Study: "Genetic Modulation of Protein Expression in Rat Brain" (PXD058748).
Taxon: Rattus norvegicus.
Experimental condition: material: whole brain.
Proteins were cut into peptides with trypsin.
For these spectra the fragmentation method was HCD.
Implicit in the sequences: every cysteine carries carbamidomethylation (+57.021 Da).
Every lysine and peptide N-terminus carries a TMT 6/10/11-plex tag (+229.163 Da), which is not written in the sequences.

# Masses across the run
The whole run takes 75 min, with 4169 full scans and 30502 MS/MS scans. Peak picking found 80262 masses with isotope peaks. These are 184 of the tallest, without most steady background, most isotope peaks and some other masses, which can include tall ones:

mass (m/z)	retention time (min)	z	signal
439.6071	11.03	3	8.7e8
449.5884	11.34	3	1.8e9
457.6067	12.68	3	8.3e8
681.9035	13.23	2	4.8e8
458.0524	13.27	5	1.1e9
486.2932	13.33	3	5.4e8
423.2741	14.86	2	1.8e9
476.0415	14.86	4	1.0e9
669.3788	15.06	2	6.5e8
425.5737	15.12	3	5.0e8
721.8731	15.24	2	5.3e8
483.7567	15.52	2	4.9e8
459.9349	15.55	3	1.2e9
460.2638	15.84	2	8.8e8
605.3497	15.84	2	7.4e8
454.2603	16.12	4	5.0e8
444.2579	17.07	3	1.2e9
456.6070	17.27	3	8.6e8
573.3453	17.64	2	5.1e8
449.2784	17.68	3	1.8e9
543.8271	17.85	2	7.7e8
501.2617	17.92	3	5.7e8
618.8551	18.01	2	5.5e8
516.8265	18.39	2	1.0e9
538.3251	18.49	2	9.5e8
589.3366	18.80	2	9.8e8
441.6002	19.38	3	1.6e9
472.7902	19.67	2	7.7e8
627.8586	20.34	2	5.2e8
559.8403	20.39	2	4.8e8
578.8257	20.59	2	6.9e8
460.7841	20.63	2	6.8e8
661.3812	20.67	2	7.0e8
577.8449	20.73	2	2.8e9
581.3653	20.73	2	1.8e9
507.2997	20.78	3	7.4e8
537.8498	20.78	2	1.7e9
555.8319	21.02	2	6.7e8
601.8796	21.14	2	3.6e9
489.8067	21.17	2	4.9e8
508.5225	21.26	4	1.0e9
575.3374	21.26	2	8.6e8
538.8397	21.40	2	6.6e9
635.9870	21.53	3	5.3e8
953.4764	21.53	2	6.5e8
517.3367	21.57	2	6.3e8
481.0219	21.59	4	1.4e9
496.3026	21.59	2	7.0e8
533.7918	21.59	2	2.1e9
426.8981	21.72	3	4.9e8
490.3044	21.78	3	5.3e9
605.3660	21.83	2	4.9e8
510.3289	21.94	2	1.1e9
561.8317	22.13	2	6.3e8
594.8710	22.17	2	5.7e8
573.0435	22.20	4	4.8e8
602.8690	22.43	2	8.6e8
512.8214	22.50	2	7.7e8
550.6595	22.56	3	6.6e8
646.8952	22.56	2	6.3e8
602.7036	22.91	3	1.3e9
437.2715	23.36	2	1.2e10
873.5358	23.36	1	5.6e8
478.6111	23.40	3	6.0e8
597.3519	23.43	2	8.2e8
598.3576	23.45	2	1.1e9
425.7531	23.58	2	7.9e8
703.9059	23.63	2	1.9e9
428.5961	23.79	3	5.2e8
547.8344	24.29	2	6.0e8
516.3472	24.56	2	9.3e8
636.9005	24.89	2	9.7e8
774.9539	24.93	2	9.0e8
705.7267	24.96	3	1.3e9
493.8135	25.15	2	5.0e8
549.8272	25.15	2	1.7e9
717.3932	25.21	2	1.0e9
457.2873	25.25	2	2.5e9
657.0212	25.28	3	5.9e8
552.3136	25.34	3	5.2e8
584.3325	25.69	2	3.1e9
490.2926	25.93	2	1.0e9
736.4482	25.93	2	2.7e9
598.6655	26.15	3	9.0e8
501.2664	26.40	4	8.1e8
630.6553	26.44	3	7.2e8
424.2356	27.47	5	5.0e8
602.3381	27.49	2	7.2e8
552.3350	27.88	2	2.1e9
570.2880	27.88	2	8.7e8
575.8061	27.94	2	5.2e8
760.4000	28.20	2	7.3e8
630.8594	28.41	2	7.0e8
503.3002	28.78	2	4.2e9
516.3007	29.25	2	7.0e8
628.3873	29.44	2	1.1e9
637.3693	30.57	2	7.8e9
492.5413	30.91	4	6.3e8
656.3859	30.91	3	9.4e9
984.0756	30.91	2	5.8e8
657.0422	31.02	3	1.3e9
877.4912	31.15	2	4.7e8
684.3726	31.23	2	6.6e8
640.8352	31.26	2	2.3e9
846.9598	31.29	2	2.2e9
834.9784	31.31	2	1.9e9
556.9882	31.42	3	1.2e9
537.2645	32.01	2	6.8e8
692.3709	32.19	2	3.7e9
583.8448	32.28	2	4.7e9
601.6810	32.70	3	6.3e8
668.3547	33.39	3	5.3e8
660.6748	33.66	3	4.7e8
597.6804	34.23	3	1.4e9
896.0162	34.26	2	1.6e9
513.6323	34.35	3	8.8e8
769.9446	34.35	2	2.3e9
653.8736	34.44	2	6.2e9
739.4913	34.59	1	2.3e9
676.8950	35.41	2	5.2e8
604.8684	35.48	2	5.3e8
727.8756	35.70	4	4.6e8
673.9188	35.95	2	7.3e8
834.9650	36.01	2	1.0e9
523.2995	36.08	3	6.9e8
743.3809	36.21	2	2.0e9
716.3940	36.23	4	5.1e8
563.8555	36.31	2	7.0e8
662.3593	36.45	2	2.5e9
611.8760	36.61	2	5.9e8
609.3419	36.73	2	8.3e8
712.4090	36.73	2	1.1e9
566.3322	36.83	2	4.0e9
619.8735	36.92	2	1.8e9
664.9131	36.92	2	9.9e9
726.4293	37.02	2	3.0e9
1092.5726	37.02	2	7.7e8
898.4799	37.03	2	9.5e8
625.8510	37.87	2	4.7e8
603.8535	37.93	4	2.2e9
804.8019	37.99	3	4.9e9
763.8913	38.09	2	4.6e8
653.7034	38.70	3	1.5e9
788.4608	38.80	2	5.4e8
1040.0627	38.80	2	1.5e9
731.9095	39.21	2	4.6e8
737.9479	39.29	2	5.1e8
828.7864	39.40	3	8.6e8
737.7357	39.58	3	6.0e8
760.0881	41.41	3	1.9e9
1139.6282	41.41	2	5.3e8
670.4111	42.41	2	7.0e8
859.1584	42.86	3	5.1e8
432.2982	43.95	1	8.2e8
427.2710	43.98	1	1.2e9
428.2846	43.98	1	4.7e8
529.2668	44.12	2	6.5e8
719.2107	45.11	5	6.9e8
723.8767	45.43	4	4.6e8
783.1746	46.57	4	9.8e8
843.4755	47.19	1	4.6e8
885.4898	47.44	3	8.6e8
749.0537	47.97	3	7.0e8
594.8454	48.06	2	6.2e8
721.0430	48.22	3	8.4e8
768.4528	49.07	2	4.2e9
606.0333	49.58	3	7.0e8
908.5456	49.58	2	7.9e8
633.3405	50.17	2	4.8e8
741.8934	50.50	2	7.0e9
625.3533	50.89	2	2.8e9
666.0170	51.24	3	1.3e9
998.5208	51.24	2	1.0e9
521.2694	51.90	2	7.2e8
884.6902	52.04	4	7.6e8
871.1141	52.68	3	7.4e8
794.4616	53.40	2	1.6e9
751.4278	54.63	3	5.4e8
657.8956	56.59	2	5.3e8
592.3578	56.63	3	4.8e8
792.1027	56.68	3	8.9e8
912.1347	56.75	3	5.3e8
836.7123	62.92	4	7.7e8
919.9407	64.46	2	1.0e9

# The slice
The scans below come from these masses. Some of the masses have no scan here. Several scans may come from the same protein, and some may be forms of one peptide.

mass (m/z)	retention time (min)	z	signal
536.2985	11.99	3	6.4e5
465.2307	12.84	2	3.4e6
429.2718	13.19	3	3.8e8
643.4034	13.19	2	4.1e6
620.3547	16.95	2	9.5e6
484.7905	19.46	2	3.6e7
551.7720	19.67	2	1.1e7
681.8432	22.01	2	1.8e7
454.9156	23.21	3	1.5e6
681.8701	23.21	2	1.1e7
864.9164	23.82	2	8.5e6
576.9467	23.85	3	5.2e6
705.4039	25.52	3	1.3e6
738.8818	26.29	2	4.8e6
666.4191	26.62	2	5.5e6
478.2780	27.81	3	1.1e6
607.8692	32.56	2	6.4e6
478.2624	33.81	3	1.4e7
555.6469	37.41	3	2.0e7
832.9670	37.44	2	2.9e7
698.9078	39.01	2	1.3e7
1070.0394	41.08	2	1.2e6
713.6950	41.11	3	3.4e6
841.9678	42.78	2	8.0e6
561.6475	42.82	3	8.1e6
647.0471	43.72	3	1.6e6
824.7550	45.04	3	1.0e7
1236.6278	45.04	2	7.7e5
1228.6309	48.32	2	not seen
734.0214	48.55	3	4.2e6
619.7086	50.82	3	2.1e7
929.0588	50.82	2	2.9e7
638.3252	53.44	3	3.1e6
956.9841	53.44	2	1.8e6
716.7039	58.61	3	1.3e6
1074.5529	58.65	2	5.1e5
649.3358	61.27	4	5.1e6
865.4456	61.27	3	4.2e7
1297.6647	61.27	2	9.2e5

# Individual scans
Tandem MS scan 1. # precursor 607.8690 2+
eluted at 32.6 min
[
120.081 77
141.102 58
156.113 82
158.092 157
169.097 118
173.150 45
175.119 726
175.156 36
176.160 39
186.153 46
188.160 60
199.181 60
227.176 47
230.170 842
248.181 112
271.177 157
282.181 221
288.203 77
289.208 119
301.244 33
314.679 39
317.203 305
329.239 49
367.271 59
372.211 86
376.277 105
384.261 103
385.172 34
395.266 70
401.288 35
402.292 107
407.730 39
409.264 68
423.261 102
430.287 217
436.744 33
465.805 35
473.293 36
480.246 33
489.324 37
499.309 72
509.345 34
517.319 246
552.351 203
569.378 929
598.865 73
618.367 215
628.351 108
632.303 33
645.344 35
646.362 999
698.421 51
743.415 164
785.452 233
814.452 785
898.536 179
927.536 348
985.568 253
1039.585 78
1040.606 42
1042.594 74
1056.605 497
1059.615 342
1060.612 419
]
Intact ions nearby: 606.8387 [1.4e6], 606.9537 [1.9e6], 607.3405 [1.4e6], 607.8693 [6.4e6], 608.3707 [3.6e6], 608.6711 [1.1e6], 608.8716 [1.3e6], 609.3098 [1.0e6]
What each peak is: 141.102 = internal-PA-CO, 158.092 = y1-NH3+, 169.097 = internal-PA, 175.119 = y1+, 199.181 = internal-LL-CO, 227.176 = internal-LL, 230.170 = tag ion, 271.177 = y2-NH3+, 282.181 = internal-PAL, 288.203 = y2+, 289.208 = a1+, 317.203 = b1+, 384.261 = y3-NH3+, 385.172 = internal-SEPA, 395.266 = internal-PALL, 401.288 = y3+, 402.292 = a2+, 430.287 = b2+, 489.324 = a3+, 499.309 = b3-H2O+, 517.319 = b3+, 552.351 = y5-NH3+, 569.378 = y5+, 598.865 = precursor-H2O++, 618.367 = a4+, 628.351 = b4-H2O+, 646.362 = b4+, 698.421 = y6+, 743.415 = b5+, 785.452 = y7+, 814.452 = b6+, 898.536 = y8+, 927.536 = b7+
Putative peptide: SISEPALLR
Conf.: 99%
Other candidates: none in contention
Protein: FHF complex subunit HOOK-interacting protein 1B (Fhip1b, Q66H54)

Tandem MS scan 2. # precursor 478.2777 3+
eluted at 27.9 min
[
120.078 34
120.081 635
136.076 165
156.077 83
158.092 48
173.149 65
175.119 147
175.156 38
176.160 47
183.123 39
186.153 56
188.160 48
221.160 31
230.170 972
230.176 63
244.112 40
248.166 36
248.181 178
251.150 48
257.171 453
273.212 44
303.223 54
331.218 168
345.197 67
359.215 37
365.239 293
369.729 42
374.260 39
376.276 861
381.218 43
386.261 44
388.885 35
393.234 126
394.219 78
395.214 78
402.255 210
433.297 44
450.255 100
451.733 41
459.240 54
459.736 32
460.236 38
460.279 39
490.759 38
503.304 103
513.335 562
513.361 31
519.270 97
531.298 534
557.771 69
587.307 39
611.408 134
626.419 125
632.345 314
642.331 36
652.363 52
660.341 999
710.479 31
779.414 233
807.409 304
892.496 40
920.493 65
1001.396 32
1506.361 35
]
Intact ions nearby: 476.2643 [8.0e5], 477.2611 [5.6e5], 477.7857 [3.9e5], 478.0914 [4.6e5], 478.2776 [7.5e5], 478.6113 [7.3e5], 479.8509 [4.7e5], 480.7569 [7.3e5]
What each peak is: 120.081 = F immonium, 230.170 = tag ion, 251.150 = internal-LH, 257.171 = y2++, 303.223 = a1+, 331.218 = b1+, 374.260 = a2+, 376.276 = y1+, 402.255 = b2+, 503.304 = a3+, 513.335 = y2+, 531.298 = b3+, 626.419 = y3+, 632.345 = a4+, 642.331 = b4-H2O+, 660.341 = b4+, 779.414 = a5+, 807.409 = b5+, 892.496 = a6+, 920.493 = b6+
Putative peptide: TAEEFLHK
Conf.: 99%
Other candidates: none in contention
Protein: Scinderin (Scin, Q7TQ08)

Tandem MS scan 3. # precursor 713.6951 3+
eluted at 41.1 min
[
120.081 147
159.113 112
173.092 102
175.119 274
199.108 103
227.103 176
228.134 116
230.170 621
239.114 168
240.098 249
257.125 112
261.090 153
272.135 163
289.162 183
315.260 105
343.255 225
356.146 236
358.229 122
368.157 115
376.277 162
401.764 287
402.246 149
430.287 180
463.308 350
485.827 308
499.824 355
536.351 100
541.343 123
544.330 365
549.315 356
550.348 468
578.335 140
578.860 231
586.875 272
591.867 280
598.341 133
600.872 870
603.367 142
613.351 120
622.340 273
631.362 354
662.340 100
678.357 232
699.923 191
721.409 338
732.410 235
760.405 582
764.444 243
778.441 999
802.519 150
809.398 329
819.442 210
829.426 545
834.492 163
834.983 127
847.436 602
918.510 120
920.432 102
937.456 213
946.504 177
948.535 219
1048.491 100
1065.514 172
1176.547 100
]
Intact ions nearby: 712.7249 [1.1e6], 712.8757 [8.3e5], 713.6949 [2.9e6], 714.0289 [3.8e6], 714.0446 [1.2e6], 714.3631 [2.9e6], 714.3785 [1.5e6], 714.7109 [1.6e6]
What each peak is: 120.081 = F immonium, 175.119 = y1+, 230.170 = tag ion, 272.135 = y2-NH3+, 289.162 = y2+, 315.260 = a1+, 343.255 = b1+, 402.246 = y3+, 430.287 = b2+, 544.330 = b3+, 549.315 = y4+, 603.367 = a4+, 613.351 = b4-H2O+, 631.362 = b4+, 678.357 = y5+, 732.410 = a5+, 760.405 = b5+, 809.398 = y6+, 819.442 = a6+, 829.426 = b6-H2O+, 847.436 = b6+, 918.510 = a7+, 920.432 = y7-NH3+, 937.456 = y7+, 946.504 = b7+, 1048.491 = y8-NH3+, 1065.514 = y8+, 1176.547 = y9-NH3+
Putative peptide: LSNSESVQQQMEFLNR
Conf.: 99%
Other candidates: none in contention
Protein: Hamartin (Tsc1, Q9Z136)

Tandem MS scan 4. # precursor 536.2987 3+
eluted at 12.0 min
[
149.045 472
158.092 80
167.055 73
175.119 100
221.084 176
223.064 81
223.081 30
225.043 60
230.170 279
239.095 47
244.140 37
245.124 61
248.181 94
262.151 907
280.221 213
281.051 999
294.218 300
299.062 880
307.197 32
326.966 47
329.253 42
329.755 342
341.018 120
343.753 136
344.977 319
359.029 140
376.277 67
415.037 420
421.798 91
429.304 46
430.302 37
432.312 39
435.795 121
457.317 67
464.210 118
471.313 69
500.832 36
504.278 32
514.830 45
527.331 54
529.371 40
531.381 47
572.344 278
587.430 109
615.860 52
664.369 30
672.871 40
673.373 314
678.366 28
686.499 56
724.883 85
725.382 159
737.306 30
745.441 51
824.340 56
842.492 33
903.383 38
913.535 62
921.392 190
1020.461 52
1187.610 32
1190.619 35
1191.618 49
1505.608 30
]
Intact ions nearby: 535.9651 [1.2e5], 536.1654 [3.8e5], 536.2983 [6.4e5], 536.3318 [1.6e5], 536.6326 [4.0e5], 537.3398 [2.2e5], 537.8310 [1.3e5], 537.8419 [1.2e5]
What each peak is: 158.092 = y1-NH3+, 175.119 = y1+, 230.170 = tag ion, 244.140 = y2-H2O+, 245.124 = y2-NH3+, 262.151 = y2+, 294.218 = b1++, 343.753 = b2++, 435.795 = b4++, 464.210 = y4+, 471.313 = b5++, 514.830 = b6++, 572.344 = b7++, 587.430 = b1+, 615.860 = b8++, 664.369 = b9-H2O++, 673.373 = b9++, 686.499 = b2+, 737.306 = y7+, 824.340 = y8+, 903.383 = y9-H2O+, 921.392 = y9+, 1020.461 = y10+
Putative peptide: KVPSASDSDSR
Conf.: 99%
Other candidates: none in contention
Protein: Hepatoma-derived growth factor-related protein 2 (Hdgfl2, Q925G1)

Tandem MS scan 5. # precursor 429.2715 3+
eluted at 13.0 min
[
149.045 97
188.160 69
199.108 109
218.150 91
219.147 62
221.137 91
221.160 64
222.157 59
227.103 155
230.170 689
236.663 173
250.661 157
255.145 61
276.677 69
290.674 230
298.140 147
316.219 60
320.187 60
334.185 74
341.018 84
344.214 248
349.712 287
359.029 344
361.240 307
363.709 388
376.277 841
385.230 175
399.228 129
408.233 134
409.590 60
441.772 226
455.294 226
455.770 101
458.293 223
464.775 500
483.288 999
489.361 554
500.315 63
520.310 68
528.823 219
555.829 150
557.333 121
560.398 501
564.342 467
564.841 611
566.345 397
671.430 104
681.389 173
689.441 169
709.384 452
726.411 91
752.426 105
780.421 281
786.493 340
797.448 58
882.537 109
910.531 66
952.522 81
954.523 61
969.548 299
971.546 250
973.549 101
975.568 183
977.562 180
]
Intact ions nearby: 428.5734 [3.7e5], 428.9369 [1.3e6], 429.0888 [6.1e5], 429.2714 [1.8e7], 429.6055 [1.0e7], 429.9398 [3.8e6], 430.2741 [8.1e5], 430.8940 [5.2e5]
What each peak is: 199.108 = internal-PE-CO, 227.103 = internal-PE, 230.170 = tag ion, 250.661 = b2++, 290.674 = b3-NH3++, 298.140 = internal-PEA, 316.219 = a1+, 344.214 = b1+, 363.709 = b4++, 376.277 = y1+, 399.228 = b5++, 455.770 = b6++, 483.288 = b2-NH3+, 489.361 = y2+, 500.315 = b2+, 560.398 = y3+, 671.430 = y4-H2O+, 689.441 = y4+, 709.384 = b4-NH3+, 726.411 = b4+, 780.421 = b5-NH3+, 786.493 = y5+, 797.448 = b5+, 882.537 = a6+, 910.531 = b6+
Putative peptide: NRPEALK
Conf.: 99%
Other candidates: none in contention
Protein: Methionine-R-sulfoxide reductase B1 (Msrb1, Q52KJ8)

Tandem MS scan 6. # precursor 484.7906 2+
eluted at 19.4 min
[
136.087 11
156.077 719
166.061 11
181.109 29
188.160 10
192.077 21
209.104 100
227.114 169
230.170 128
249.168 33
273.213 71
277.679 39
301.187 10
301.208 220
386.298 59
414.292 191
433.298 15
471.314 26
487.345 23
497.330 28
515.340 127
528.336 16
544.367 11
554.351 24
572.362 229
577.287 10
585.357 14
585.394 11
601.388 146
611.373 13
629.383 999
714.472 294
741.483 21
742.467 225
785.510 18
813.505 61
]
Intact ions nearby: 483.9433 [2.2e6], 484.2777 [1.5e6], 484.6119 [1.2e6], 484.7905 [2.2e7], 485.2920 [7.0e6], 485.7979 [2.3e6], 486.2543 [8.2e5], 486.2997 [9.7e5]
What each peak is: none
Putative peptide: unidentified

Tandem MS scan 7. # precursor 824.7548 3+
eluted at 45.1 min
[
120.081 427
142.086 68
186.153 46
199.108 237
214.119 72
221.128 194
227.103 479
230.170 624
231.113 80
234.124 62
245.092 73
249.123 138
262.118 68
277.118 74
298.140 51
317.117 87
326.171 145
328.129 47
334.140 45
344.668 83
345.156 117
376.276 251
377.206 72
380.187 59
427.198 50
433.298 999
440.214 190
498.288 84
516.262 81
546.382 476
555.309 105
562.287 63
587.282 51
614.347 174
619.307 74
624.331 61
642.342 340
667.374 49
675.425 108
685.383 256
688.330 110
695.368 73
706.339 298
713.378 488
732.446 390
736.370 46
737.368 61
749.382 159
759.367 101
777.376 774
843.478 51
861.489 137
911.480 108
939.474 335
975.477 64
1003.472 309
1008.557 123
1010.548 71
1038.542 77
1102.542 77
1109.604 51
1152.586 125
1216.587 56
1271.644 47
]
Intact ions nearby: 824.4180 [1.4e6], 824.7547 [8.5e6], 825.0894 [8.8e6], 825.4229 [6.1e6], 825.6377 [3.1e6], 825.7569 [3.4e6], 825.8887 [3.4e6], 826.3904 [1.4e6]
What each peak is: 120.081 = F immonium, 199.108 = internal-PE-CO, 214.119 = internal-VN, 221.128 = internal-FT-CO, 227.103 = internal-PE, 230.170 = tag ion, 231.113 = internal-FT-H2O, 234.124 = internal-NF-CO, 249.123 = internal-FT, 262.118 = internal-NF, 277.118 = internal-FE, 298.140 = internal-APE, 326.171 = internal-PEV, 334.140 = internal-FEG, 376.276 = y1+, 377.206 = b1+, 433.298 = y2+, 440.214 = internal-PEVN, 498.288 = b3-CH4SO+, 546.382 = y3+, 555.309 = y8++, 562.287 = b3+, 587.282 = internal-PEVNF, 619.307 = b4+, 642.342 = b5-CH4SO+, 675.425 = y4+, 688.330 = b5-H2O+, 706.339 = b5+, 713.378 = b6-CH4SO+, 732.446 = y5+, 749.382 = a6+, 759.367 = b6-H2O+, 777.376 = b6+, 843.478 = y6-H2O+, 861.489 = y6+, 939.474 = b8-CH4SO+, 975.477 = a8+, 1003.472 = b8+, 1008.557 = y7+, 1038.542 = b9-CH4SO+, 1102.542 = b9+, 1109.604 = y8+, 1152.586 = b10-CH4SO+, 1216.587 = b10+
Putative peptide: M(ox)GQGSAPEVNFTFEGEIGK
Conf.: 99%
Other candidates: none in contention
Protein: Latexin (Lxn, Q64361)

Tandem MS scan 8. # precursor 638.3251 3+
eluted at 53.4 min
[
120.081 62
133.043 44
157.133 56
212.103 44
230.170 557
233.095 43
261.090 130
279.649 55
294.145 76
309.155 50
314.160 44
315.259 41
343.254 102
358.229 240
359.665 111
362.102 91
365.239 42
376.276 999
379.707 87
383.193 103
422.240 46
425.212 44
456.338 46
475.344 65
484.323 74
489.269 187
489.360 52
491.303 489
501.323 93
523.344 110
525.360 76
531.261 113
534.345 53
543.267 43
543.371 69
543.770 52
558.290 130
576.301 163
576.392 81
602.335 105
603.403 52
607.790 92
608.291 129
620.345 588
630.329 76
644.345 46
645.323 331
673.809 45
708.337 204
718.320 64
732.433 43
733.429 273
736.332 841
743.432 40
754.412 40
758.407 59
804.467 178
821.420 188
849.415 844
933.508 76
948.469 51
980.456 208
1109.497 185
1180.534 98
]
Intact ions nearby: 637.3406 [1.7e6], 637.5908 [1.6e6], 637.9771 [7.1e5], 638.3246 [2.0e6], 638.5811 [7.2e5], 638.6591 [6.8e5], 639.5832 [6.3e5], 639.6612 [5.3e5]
What each peak is: 133.043 = C(cam) immonium, 230.170 = tag ion, 233.095 = internal-ME-CO, 261.090 = internal-ME, 358.229 = b1+, 376.276 = y1+, 489.269 = b2+, 491.303 = y2+, 558.290 = b3-H2O+, 576.301 = b3+, 602.335 = y3-H2O+, 620.345 = y3+, 708.337 = a4+, 718.320 = b4-H2O+, 733.429 = y4+, 736.332 = b4+, 804.467 = y5+, 821.420 = a5+, 849.415 = b5+, 933.508 = y6+, 980.456 = b6+, 1109.497 = b7+, 1180.534 = b8+
Putative peptide: QMSCLMEALEDK
Conf.: 99%
Other candidates: none in contention
Protein: Golgi apparatus protein 1 (Glg1, Q62638)

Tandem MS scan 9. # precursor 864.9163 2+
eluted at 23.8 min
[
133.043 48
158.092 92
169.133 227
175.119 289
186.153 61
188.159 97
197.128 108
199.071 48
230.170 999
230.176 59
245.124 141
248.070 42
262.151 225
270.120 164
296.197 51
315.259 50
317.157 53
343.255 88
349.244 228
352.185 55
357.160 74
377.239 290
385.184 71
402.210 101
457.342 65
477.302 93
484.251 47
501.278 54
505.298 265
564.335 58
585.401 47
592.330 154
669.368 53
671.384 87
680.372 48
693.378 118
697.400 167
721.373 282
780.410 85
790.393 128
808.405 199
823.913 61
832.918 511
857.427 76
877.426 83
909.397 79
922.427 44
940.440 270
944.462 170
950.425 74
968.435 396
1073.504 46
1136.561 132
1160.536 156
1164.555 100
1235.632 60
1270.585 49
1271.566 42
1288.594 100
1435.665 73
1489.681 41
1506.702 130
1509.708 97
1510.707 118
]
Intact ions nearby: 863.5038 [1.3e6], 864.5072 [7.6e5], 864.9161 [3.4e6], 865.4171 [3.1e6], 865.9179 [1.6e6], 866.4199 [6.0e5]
What each peak is: 133.043 = C(cam) immonium, 158.092 = y1-NH3+, 175.119 = y1+, 230.170 = tag ion, 245.124 = y2-NH3+, 262.151 = y2+, 296.197 = internal-PVV, 349.244 = a1+, 357.160 = internal-CPV, 377.239 = b1+, 402.210 = y4-CH4SO+, 477.302 = a2+, 501.278 = y5-CH4SO+, 505.298 = b2+, 564.335 = a3+, 592.330 = b3+, 693.378 = a4+, 697.400 = y7-CH4SO+, 721.373 = b4+, 780.410 = a5+, 790.393 = b5-H2O+, 808.405 = b5+, 832.918 = precursor-CH4SO++, 857.427 = y8-CH4SO+, 940.440 = a6+, 944.462 = y9-CH4SO+, 950.425 = b6-H2O+, 968.435 = b6+, 1073.504 = y10-CH4SO+, 1136.561 = a8+, 1160.536 = y11-CH4SO+, 1164.555 = b8+, 1288.594 = y12-CH4SO+
Putative peptide: FQSESCPVVGM(ox)SR
Conf.: 99%
Other candidates: none in contention
Protein: Kinesin-like protein KIF1A (Kif1a, F1M4A4)

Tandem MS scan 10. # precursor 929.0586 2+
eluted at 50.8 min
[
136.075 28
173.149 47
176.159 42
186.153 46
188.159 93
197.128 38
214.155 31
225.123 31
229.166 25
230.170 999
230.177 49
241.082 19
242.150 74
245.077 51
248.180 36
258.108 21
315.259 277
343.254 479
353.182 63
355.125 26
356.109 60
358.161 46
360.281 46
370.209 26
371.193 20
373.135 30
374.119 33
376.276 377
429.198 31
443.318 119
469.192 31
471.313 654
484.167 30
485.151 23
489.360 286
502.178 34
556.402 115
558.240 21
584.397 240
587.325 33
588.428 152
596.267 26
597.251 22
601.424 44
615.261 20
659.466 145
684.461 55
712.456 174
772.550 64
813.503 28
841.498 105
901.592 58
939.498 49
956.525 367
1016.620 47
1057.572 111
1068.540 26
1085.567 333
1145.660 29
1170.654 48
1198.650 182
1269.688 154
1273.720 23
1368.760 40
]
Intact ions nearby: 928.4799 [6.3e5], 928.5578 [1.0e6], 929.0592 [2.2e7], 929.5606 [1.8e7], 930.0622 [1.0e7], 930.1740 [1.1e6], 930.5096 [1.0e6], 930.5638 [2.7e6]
What each peak is: 214.155 = internal-QL-CO, 230.170 = tag ion, 242.150 = internal-QL, 245.077 = internal-ED, 258.108 = internal-QE, 315.259 = a1+, 343.254 = b1+, 353.182 = internal-LQE-H2O, 355.125 = internal-QED-H2O, 356.109 = internal-EDE-H2O, 358.161 = internal-DEL, 370.209 = internal-QLQ, 371.193 = internal-LQE, 373.135 = internal-QED, 374.119 = internal-EDE, 376.276 = y1+, 429.198 = internal-DELA, 443.318 = a2+, 471.313 = b2+, 489.360 = y2+, 502.178 = internal-QEDE, 556.402 = a3+, 584.397 = b3+, 588.428 = y3+, 659.466 = y4+, 684.461 = a4+, 712.456 = b4+, 772.550 = y5+, 813.503 = a5+, 841.498 = b5+, 901.592 = y6+, 939.498 = b6-NH3+, 956.525 = b6+, 1016.620 = y7+, 1057.572 = a7+, 1068.540 = b7-NH3+, 1085.567 = b7+, 1145.660 = y8+, 1170.654 = a8+, 1198.650 = b8+, 1269.688 = b9+, 1273.720 = y9+, 1368.760 = b10+
Putative peptide: LQLQEDELAVLK
Conf.: 99%
Other candidates: none in contention
Protein: EMAP like 2 (Eml2, A0A8L2QPN8)

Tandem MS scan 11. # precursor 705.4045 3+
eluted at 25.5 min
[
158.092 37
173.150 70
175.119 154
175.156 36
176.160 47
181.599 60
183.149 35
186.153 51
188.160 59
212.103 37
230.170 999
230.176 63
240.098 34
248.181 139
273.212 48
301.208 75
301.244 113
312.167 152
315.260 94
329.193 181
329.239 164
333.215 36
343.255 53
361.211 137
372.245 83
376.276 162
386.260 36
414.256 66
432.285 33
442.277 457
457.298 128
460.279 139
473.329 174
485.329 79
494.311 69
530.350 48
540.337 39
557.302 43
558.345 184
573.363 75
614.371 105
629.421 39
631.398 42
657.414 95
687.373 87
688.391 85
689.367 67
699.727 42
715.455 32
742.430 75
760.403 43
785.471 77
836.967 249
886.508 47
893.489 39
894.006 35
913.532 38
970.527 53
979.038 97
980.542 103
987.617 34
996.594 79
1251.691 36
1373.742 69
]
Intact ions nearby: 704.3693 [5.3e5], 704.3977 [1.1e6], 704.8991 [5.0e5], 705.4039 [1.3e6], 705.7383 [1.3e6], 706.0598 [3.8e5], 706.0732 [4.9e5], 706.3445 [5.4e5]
What each peak is: 158.092 = y1-NH3+, 175.119 = y1+, 230.170 = tag ion, 301.244 = a1+, 312.167 = y3-NH3+, 329.193 = y3+, 329.239 = b1+, 442.277 = y4+, 457.298 = b2+, 530.350 = a3+, 540.337 = b3-H2O+, 557.302 = y5+, 558.345 = b3+, 629.421 = a4+, 657.414 = b4+, 689.367 = internal-SKED, 699.727 = precursor-NH3+++, 785.471 = b5+, 836.967 = b11++, 893.489 = y14++, 913.532 = b6+
Putative peptide: VQTVQQASKEDIPGR
Conf.: 99%
Other candidates: none in contention
Protein: Latexin (Lxn, Q64361)
Likely also present: AALEQPCEGSLTRPK, charge 3, m/z 705.73; its peaks: 372.245 = b2+, 376.276 = y1+, 473.329 = y2+, 485.329 = b3+, 614.371 = b4+, 742.430 = b5+, 987.617 = y7+, 1373.742 = y10+

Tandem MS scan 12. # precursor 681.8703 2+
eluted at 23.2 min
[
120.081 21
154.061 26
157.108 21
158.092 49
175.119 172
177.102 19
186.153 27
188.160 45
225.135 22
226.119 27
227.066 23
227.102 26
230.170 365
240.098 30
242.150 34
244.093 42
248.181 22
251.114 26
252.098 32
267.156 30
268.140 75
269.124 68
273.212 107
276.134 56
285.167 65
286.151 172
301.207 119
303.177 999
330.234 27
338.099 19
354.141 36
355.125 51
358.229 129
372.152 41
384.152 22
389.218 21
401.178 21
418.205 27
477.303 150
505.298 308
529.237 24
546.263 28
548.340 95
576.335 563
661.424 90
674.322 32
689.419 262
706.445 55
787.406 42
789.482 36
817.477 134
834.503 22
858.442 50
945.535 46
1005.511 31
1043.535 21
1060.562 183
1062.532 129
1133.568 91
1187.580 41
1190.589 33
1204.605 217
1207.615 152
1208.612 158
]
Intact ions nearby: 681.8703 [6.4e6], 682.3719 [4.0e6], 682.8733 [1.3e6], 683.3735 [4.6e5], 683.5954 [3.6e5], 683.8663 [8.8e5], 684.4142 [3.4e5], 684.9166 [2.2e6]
What each peak is: 120.081 = F immonium, 157.108 = y1-H2O+, 158.092 = y1-NH3+, 175.119 = y1+, 230.170 = tag ion, 242.150 = internal-LQ, 244.093 = internal-QD, 273.212 = a1+, 276.134 = internal-GFA, 285.167 = y2-H2O+, 286.151 = y2-NH3+, 301.207 = b1+, 303.177 = y2+, 330.234 = a2+, 358.229 = b2+, 372.152 = internal-QQD, 389.218 = internal-GFAL, 401.178 = y3-NH3+, 418.205 = y3+, 477.303 = a3+, 505.298 = b3+, 529.237 = y4-NH3+, 546.263 = y4+, 548.340 = a4+, 576.335 = b4+, 661.424 = a5+, 674.322 = y5+, 689.419 = b5+, 787.406 = y6+, 789.482 = a6+, 817.477 = b6+, 858.442 = y7+, 945.535 = b7+, 1005.511 = y8+, 1043.535 = b8-NH3+, 1060.562 = b8+, 1062.532 = y9+
Putative peptide: AGFALQQDQR
Conf.: 99%
Other candidates: none in contention
Protein: Matrilin-4 (Matn4_predicted, A6JX79)

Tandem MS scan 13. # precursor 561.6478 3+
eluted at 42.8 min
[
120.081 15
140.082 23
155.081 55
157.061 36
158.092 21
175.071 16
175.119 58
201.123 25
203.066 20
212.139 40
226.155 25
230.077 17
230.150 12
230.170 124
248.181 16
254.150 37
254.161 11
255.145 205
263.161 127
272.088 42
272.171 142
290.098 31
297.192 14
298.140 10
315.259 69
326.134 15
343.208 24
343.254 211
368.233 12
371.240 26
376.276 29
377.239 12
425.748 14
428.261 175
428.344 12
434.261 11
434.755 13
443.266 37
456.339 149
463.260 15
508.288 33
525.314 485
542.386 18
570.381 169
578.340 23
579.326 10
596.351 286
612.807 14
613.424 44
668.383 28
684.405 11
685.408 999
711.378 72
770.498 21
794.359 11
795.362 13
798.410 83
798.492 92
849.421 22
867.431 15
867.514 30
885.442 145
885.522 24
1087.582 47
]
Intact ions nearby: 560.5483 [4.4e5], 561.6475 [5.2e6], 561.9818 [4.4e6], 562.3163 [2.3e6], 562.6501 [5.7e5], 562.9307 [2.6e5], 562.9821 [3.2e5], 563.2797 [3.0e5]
What each peak is: 155.081 = internal-PG, 157.061 = internal-SS-H2O, 158.092 = y1-NH3+, 175.071 = internal-SS, 175.119 = y1+, 201.123 = internal-LS, 203.066 = internal-SD, 230.077 = internal-ND, 230.170 = tag ion, 254.150 = internal-PGV, 254.161 = y2-H2O+, 255.145 = y2-NH3+, 263.161 = y5++, 272.088 = internal-SSD-H2O, 272.171 = y2+, 290.098 = internal-SSD, 315.259 = a1+, 343.254 = b1+, 371.240 = y3+, 428.261 = y4+, 428.344 = a2+, 456.339 = b2+, 508.288 = y5-NH3+, 525.314 = y5+, 542.386 = a3+, 570.381 = b3+, 579.326 = y6-NH3+, 596.351 = y6+, 668.383 = b4-NH3+, 685.408 = b4+, 711.378 = y7+, 770.498 = a5+, 798.410 = y8+, 798.492 = b5+, 867.431 = y9-H2O+, 867.514 = b6-H2O+, 885.442 = y9+, 885.522 = b6+, 1087.582 = b8+
Putative peptide: ILNDLSSDAPGVPR
Conf.: 99%
Other candidates: none in contention
Protein: Isoform 2 of Cyclic AMP-responsive element-binding protein 1 (Creb1, P15337-1) (or a close relative)

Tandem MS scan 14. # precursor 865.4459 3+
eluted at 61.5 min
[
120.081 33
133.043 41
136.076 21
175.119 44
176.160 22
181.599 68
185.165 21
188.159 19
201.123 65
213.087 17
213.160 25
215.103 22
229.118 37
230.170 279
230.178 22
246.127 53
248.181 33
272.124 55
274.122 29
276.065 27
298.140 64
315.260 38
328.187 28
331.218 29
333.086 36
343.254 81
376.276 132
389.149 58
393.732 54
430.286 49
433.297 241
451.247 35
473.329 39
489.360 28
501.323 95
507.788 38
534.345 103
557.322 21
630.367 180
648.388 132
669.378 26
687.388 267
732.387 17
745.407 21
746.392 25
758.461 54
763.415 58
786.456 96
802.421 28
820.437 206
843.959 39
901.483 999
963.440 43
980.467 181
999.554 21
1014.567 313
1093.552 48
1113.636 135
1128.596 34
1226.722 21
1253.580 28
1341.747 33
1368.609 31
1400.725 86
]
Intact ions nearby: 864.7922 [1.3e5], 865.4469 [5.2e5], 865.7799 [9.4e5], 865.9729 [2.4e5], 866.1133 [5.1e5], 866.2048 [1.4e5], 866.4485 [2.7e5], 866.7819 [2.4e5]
What each peak is: 133.043 = C(cam) immonium, 185.165 = internal-IV-CO, 201.123 = internal-DI-CO, 213.160 = internal-IV, 215.103 = internal-VD, 229.118 = internal-DI, 230.170 = tag ion, 246.127 = internal-CL-CO, 272.124 = internal-GVD, 274.122 = internal-CL, 276.065 = internal-DC, 315.260 = a1+, 328.187 = internal-VDI, 333.086 = internal-CGD, 343.254 = b1+, 376.276 = y1+, 389.149 = internal-LDC, 430.286 = b2+, 433.297 = y2+, 473.329 = a3+, 501.323 = b3+, 534.345 = y3+, 630.367 = b4+, 648.388 = y4+, 669.378 = b5-H2O+, 687.388 = b5+, 745.407 = y5-H2O+, 746.392 = y5-NH3+, 758.461 = a6+, 763.415 = y5+, 786.456 = b6+, 802.421 = y6-H2O+, 820.437 = y6+, 901.483 = b7+, 963.440 = y7-NH3+, 980.467 = y7+, 1014.567 = b8+, 1093.552 = y8+, 1113.636 = b9+, 1226.722 = b10+, 1253.580 = y9+, 1341.747 = b11+, 1368.609 = y10+
Putative peptide: ISAEGVDIVLDCLCGDNTGK
Conf.: 99%
Other candidates: none in contention
Protein: Vesicle amine transport 1-like (Vat1l, M0R3N4)

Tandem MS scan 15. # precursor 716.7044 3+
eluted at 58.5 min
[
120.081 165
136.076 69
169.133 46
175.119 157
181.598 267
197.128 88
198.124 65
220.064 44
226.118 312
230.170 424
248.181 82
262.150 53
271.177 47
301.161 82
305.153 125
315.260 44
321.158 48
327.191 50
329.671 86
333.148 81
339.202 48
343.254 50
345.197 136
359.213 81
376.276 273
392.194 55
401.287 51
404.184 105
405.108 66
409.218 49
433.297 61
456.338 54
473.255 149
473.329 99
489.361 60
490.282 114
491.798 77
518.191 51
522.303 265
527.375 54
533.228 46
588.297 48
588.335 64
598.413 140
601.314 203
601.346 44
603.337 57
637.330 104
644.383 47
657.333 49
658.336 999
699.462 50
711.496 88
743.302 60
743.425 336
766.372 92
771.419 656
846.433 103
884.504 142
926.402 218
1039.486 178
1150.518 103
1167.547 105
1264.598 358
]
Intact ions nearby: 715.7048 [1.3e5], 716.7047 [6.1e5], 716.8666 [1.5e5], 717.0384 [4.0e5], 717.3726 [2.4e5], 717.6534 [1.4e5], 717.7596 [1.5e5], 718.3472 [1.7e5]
What each peak is: 120.081 = F immonium, 175.119 = y1+, 198.124 = internal-PQ-CO, 226.118 = internal-PQ, 230.170 = tag ion, 262.150 = y2+, 339.202 = internal-IPQ, 345.197 = b1+, 392.194 = y3-NH3+, 405.108 = internal-CED, 409.218 = y3+, 473.255 = b2+, 518.191 = internal-LCED, 522.303 = y4+, 601.314 = b3+, 637.330 = y5+, 658.336 = b4+, 743.302 = internal-PQLCED, 743.425 = a5+, 766.372 = y6+, 771.419 = b5+, 884.504 = b6+, 926.402 = y7+, 1039.486 = y8+, 1150.518 = y9-NH3+, 1167.547 = y9+, 1264.598 = y10+
Putative peptide: DQQGIIPQLCEDLFSR
Conf.: 99%
Other candidates: none in contention
Protein: Kinesin-like protein KIF1A (Kif1a, F1M4A4)
Likely also present: LLAALM(ox)DDDVGSGEDLLR, charge 3, m/z 716.71; its peaks: 401.287 = y3+, 456.338 = b2+, 527.375 = b3+, 598.413 = b4+, 711.496 = b5+, 846.433 = y8+

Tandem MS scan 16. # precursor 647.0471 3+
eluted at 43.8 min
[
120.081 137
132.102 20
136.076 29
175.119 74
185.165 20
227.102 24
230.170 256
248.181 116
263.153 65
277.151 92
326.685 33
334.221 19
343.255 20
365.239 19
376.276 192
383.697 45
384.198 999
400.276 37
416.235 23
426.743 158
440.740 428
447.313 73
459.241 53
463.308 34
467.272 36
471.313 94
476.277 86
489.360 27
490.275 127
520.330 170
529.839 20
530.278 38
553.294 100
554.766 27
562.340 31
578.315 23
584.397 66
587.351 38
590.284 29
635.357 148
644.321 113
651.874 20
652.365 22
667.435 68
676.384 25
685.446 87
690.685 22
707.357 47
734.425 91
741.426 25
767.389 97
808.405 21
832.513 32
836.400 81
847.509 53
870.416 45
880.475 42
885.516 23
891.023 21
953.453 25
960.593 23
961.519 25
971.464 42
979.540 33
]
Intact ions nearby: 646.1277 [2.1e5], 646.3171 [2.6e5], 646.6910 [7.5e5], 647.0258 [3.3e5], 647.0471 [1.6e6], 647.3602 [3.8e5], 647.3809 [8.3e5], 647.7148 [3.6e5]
What each peak is: 230.170 = tag ion, 277.151 = b3++, 326.685 = b4++, 376.276 = y1+, 384.198 = b5++, 416.235 = b2+, 440.740 = b6++, 463.308 = y2+, 490.275 = b7++, 520.330 = y3+, 553.294 = b3+, 635.357 = y4+, 652.365 = b4+, 734.425 = y5+, 767.389 = b5+, 847.509 = y6+, 880.475 = b6+, 960.593 = y7+, 979.540 = b7+
Putative peptide: EGHVDLVLLVDGSK
Conf.: 99%
Other candidates: none in contention
Protein: Matrilin-4 (Matn4_predicted, A6JX79)
Likely also present: GLAITFVSDENDAK, charge 3, m/z 646.69; its peaks: 400.276 = b2+, 447.313 = y2+, 471.313 = b3+, 562.340 = y3+, 584.397 = b4+, 676.384 = y4+, 685.446 = b5+, 832.513 = b6+

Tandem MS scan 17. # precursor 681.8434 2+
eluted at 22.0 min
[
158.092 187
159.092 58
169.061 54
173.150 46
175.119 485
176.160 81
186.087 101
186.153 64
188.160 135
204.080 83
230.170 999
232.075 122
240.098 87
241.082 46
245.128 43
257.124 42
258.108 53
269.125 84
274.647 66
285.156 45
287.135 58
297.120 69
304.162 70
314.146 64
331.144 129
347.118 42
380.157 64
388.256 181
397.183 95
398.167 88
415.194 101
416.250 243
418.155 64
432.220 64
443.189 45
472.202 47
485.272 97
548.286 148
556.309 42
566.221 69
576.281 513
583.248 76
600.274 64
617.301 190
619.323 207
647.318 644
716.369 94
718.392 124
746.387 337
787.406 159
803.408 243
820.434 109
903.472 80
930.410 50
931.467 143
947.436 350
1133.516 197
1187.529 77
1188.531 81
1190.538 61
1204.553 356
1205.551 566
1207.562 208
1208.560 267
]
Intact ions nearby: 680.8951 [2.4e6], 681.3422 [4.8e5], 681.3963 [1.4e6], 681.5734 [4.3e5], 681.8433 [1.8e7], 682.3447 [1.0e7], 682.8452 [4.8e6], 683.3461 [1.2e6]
What each peak is: 158.092 = y1-NH3+, 159.092 = W immonium, 175.119 = y1+, 186.087 = internal-GQ, 204.080 = internal-CA-CO, 230.170 = tag ion, 232.075 = internal-CA, 240.098 = internal-QE-H2O, 257.124 = internal-QQ, 258.108 = internal-QE, 285.156 = internal-VGQ, 287.135 = y2-NH3+, 304.162 = y2+, 314.146 = internal-GQQ, 331.144 = internal-CAV, 388.256 = a1+, 415.194 = y3-NH3+, 416.250 = b1+, 432.220 = y3+, 443.189 = internal-GQQE, 548.286 = a2+, 576.281 = b2+, 600.274 = y5-NH3+, 617.301 = y5+, 619.323 = a3+, 647.318 = b3+, 716.369 = y6+, 718.392 = a4+, 746.387 = b4+, 787.406 = y7+, 803.408 = b5+, 903.472 = a6+, 930.410 = y8-NH3+, 931.467 = b6+, 947.436 = y8+
Putative peptide: WCAVGQQER
Conf.: 99%
Other candidates: none in contention
Protein: Inhibitor of carbonic anhydrase (Inhca, A0ABK0LXQ3)

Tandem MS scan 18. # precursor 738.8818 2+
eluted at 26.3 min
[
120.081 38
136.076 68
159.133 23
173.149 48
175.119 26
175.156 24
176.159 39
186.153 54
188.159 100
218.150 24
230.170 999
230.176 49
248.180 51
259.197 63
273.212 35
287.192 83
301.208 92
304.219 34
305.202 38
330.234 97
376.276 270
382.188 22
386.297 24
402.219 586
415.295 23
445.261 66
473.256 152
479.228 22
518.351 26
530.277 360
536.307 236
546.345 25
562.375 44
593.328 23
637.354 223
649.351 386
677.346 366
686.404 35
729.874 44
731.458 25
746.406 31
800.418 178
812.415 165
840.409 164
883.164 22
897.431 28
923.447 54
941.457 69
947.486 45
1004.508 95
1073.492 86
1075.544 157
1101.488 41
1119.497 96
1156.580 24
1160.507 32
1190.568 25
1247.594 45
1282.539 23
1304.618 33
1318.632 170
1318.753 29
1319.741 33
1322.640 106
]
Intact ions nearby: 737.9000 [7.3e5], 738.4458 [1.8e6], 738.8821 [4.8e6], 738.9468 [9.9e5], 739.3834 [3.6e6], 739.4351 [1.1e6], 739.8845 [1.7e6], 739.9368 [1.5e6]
What each peak is: 120.081 = F immonium, 136.076 = Y immonium, 230.170 = tag ion, 259.197 = a1+, 287.192 = b1+, 376.276 = y1+, 402.219 = b2+, 445.261 = a3+, 473.256 = b3+, 530.277 = b4+, 536.307 = y2+, 637.354 = y3+, 649.351 = a5+, 677.346 = b5+, 729.874 = precursor-H2O++, 800.418 = y4+, 812.415 = a6+, 840.409 = b6+, 923.447 = b7-H2O+, 941.457 = b7+, 947.486 = y5+, 1004.508 = y6+, 1073.492 = a8+, 1075.544 = y7+, 1101.488 = b8+, 1190.568 = y8+
Putative peptide: GDAGFYTCK
Conf.: 99%
Other candidates: none in contention
Protein: Striated muscle-specific serine/threonine-protein kinase (Speg, Q63638)

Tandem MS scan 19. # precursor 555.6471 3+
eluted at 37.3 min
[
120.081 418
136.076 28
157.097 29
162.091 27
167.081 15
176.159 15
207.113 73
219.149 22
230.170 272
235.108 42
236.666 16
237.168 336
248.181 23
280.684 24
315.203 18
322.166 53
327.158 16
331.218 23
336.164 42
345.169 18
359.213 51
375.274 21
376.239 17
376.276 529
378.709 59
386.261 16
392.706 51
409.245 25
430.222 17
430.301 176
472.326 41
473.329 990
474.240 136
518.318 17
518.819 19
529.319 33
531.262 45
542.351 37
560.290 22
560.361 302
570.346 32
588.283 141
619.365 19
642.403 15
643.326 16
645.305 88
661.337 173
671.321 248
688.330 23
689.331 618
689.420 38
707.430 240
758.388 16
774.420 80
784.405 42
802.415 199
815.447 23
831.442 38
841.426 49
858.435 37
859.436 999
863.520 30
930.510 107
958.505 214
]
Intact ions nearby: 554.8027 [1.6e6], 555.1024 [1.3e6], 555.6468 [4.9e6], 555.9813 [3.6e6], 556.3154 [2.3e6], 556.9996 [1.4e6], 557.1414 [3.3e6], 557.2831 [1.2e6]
What each peak is: 120.081 = F immonium, 157.097 = internal-GV, 207.113 = internal-FS-CO, 230.170 = tag ion, 235.108 = internal-FS, 237.168 = y2++, 280.684 = y3++, 331.218 = a1+, 359.213 = b1+, 376.276 = y1+, 473.329 = y2+, 474.240 = b2+, 531.262 = b3+, 542.351 = y3-H2O+, 560.290 = a4+, 560.361 = y3+, 588.283 = b4+, 661.337 = a5+, 671.321 = b5-H2O+, 689.331 = b5+, 689.420 = y4-H2O+, 707.430 = y4+, 774.420 = a6+, 784.405 = b6-H2O+, 802.415 = b6+, 831.442 = a7+, 841.426 = b7-H2O+, 859.436 = b7+, 863.520 = y6+, 930.510 = a8+, 958.505 = b8+
Putative peptide: EDGGTLGVFSPK
Conf.: 99%
Other candidates: none in contention
Protein: Kinesin-like protein KIF1A (Kif1a, F1M4A4) (or a close relative)

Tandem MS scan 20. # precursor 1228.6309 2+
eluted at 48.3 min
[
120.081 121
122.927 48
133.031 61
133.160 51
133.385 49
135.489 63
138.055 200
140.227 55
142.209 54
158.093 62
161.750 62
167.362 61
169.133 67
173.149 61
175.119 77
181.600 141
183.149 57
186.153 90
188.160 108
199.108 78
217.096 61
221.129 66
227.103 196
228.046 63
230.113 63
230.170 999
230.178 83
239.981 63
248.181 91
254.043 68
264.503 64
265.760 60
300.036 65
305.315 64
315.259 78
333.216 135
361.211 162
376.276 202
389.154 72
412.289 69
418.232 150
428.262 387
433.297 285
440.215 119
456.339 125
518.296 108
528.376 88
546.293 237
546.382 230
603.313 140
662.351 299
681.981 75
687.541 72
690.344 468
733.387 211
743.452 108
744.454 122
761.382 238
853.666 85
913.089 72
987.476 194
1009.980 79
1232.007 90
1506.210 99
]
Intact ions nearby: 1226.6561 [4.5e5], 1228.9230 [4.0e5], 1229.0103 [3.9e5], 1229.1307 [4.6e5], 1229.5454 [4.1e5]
Compared with scan 7, the neutral mass is about 16.00 Da lighter. Shared peaks include scan 7's y1+, y2+ and y3+. Moved by the same mass: scan 7's b1+ to 361.211, b3+ to 546.293, b4+ to 603.313, b5+ to 690.344, b6+ to 761.382.
What each peak is: 120.081 = F immonium, 230.170 = tag ion, 333.216 = a1+, 361.211 = b1+, 376.276 = y1+, 418.232 = b2+, 433.297 = y2+, 440.215 = internal-PEVN, 518.296 = a3+, 546.293 = b3+, 546.382 = y3+, 603.313 = b4+, 662.351 = a5+, 690.344 = b5+, 733.387 = a6+, 761.382 = b6+, 987.476 = b8+
Putative peptide: MGQGSAPEVNFTFEGEIGK
Conf.: 99%
Other candidates: none in contention
Protein: Latexin (Lxn, Q64361)

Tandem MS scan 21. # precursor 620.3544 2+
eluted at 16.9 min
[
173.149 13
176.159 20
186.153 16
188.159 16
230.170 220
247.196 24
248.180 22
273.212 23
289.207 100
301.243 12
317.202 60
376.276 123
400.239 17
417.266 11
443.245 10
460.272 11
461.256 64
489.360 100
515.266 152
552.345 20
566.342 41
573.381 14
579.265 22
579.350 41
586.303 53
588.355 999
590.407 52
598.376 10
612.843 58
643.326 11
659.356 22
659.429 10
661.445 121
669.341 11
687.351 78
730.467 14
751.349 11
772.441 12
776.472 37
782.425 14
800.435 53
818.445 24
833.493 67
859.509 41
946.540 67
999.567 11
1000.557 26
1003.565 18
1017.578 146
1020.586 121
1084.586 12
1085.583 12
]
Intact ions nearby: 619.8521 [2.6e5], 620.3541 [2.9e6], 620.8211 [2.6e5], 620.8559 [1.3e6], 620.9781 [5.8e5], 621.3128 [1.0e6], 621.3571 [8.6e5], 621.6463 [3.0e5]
What each peak is: 230.170 = tag ion, 289.207 = a1+, 317.202 = b1+, 376.276 = y1+, 400.239 = b2-CH4SO+, 489.360 = y2+, 515.266 = b3-CH4SO+, 573.381 = y3-NH3+, 579.265 = b3+, 586.303 = b4-CH4SO+, 588.355 = precursor-CH4SO++, 590.407 = y3+, 661.445 = y4+, 687.351 = b5-CH4SO+, 751.349 = b5+, 776.472 = y5+, 800.435 = b6-CH4SO+, 859.509 = y6-CH4SO+
Putative peptide: SM(ox)DATLK
Conf.: 99%
Other candidates: none in contention
Protein: Chmp1b protein (Chmp1b, B4F787)

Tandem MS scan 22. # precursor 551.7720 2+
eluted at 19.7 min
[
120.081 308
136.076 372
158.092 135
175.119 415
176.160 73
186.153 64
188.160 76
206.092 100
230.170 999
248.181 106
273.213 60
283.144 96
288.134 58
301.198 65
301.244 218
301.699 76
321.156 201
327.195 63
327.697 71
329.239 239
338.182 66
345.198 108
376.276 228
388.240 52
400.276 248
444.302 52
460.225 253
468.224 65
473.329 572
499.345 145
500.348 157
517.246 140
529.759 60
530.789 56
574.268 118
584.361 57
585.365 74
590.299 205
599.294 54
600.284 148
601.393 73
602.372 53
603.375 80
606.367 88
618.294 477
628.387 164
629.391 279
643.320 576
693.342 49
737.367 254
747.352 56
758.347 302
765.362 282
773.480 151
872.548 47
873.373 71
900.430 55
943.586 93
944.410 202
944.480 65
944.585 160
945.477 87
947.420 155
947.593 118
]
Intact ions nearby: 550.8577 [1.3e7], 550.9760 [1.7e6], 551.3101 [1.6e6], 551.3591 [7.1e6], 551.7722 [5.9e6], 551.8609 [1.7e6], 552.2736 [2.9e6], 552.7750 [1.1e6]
What each peak is: 120.081 = F immonium, 136.076 = Y immonium, 158.092 = y1-NH3+, 175.119 = y1+, 230.170 = tag ion, 321.156 = y2-NH3+, 338.182 = y2+, 345.198 = b1+, 460.225 = b2+, 468.224 = y3-NH3+, 517.246 = b3+, 590.299 = a4+, 600.284 = b4-H2O+, 618.294 = b4+, 643.320 = y5+, 737.367 = a5+, 747.352 = b5-H2O+, 758.347 = y6+, 765.362 = b5+
Putative peptide: DDGTFYR
Conf.: 99%
Other candidates: none in contention
Protein: Regulator of G-protein signaling 7 (Rgs7, P49803)

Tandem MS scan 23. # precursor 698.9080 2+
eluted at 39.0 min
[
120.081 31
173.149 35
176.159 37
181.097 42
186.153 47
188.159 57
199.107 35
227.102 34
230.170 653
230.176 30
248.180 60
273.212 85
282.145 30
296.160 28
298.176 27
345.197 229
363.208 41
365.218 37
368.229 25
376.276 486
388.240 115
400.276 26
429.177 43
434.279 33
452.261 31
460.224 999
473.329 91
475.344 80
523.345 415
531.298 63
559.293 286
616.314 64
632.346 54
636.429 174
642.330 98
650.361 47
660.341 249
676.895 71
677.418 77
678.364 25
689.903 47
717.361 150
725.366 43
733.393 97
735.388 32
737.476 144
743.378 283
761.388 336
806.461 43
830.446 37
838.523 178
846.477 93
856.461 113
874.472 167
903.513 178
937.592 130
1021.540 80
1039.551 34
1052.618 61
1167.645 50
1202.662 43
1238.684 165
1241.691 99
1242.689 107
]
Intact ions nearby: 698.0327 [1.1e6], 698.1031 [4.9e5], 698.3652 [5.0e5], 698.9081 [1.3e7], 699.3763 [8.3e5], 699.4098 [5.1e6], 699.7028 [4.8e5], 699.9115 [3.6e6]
What each peak is: 120.081 = F immonium, 230.170 = tag ion, 345.197 = b1+, 376.276 = y1+, 460.224 = b2+, 523.345 = y2+, 531.298 = a3+, 559.293 = b3+, 632.346 = a4+, 636.429 = y3+, 642.330 = b4-H2O+, 660.341 = b4+, 689.903 = precursor-H2O++, 733.393 = a5+, 737.476 = y4+, 743.378 = b5-H2O+, 761.388 = b5+, 838.523 = y5+, 846.477 = a6+, 856.461 = b6-H2O+, 874.472 = b6+, 937.592 = y6+, 1021.540 = b7+, 1052.618 = y7+
Putative peptide: DDVTTIFK
Conf.: 99%
Other candidates: none in contention
Protein: Hamartin (Tsc1, Q9Z136)

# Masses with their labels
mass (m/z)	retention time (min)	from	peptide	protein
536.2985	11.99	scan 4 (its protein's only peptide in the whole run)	KVPSASDSDSR	Hdgfl2 (rests on one peptide)
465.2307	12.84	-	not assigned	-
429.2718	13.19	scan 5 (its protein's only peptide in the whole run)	NRPEALK	Msrb1 (rests on one peptide)
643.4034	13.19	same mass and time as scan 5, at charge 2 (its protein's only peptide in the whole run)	NRPEALK	Msrb1 (rests on one peptide)
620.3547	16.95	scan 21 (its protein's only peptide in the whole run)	SM(ox)DATLK	Chmp1b (rests on one peptide)
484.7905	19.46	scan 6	not assigned	-
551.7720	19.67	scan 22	DDGTFYR	Rgs7
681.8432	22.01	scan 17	WCAVGQQER	Inhca
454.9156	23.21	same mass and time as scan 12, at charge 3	AGFALQQDQR	Matrilin-4 (A6JX79)
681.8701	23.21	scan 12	AGFALQQDQR	Matrilin-4 (A6JX79)
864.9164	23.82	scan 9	FQSESCPVVGM(ox)SR	Kif1a
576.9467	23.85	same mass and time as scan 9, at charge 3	FQSESCPVVGM(ox)SR	Kif1a
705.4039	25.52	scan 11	VQTVQQASKEDIPGR	Lxn
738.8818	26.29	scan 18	GDAGFYTCK	Speg
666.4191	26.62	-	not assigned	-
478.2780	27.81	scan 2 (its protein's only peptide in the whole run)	TAEEFLHK	Scin (rests on one peptide)
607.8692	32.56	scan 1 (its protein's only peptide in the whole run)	SISEPALLR	Fhip1b (rests on one peptide)
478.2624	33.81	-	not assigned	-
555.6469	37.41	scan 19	EDGGTLGVFSPK	Kif1a (or a close relative)
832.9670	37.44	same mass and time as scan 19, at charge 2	EDGGTLGVFSPK	Kif1a (or a close relative)
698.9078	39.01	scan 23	DDVTTIFK	Tsc1
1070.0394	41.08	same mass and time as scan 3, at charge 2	LSNSESVQQQMEFLNR	Tsc1
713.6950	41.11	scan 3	LSNSESVQQQMEFLNR	Tsc1
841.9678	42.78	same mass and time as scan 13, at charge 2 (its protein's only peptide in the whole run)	ILNDLSSDAPGVPR	Creb1 (or a close relative) (rests on one peptide)
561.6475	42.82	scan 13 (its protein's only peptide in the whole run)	ILNDLSSDAPGVPR	Creb1 (or a close relative) (rests on one peptide)
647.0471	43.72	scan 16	EGHVDLVLLVDGSK	Matrilin-4 (A6JX79)
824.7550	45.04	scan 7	M(ox)GQGSAPEVNFTFEGEIGK	Lxn
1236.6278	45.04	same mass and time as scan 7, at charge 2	M(ox)GQGSAPEVNFTFEGEIGK	Lxn
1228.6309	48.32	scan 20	MGQGSAPEVNFTFEGEIGK	Lxn
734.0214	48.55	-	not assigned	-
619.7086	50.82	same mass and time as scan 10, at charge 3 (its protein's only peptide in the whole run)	LQLQEDELAVLK	Eml2 (rests on one peptide)
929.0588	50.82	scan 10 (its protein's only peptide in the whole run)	LQLQEDELAVLK	Eml2 (rests on one peptide)
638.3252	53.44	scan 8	QMSCLMEALEDK	Glg1
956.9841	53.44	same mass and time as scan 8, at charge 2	QMSCLMEALEDK	Glg1
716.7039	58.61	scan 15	DQQGIIPQLCEDLFSR	Kif1a
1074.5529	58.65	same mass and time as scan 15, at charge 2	DQQGIIPQLCEDLFSR	Kif1a
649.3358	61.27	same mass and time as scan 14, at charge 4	ISAEGVDIVLDCLCGDNTGK	Vat1l
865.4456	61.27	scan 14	ISAEGVDIVLDCLCGDNTGK	Vat1l
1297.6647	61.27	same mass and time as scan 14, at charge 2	ISAEGVDIVLDCLCGDNTGK	Vat1l

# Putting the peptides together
- Scans 3 and 23: 2 peptides of Hamartin (Tsc1, Q9Z136). These scans cover residues 23-30 and 835-850 of its 1163 residues.
- Scans 7, 11 and 20: 2 peptides of Latexin (Lxn, Q64361). These scans cover residues 35-49 and 80-98 of its 223 residues.
- Scans 9, 15 and 19: 3 peptides of Kinesin-like protein KIF1A (Kif1a, F1M4A4). These scans cover residues 114-129, 487-498 and 930-942 of its 1707 residues. 1 of the peptides could also come from a close relative.
- Scans 12 and 16: 2 peptides of Matrilin-4 (Matn4_predicted, A6JX79). These scans cover residues 299-308 and 397-410 of its 637 residues.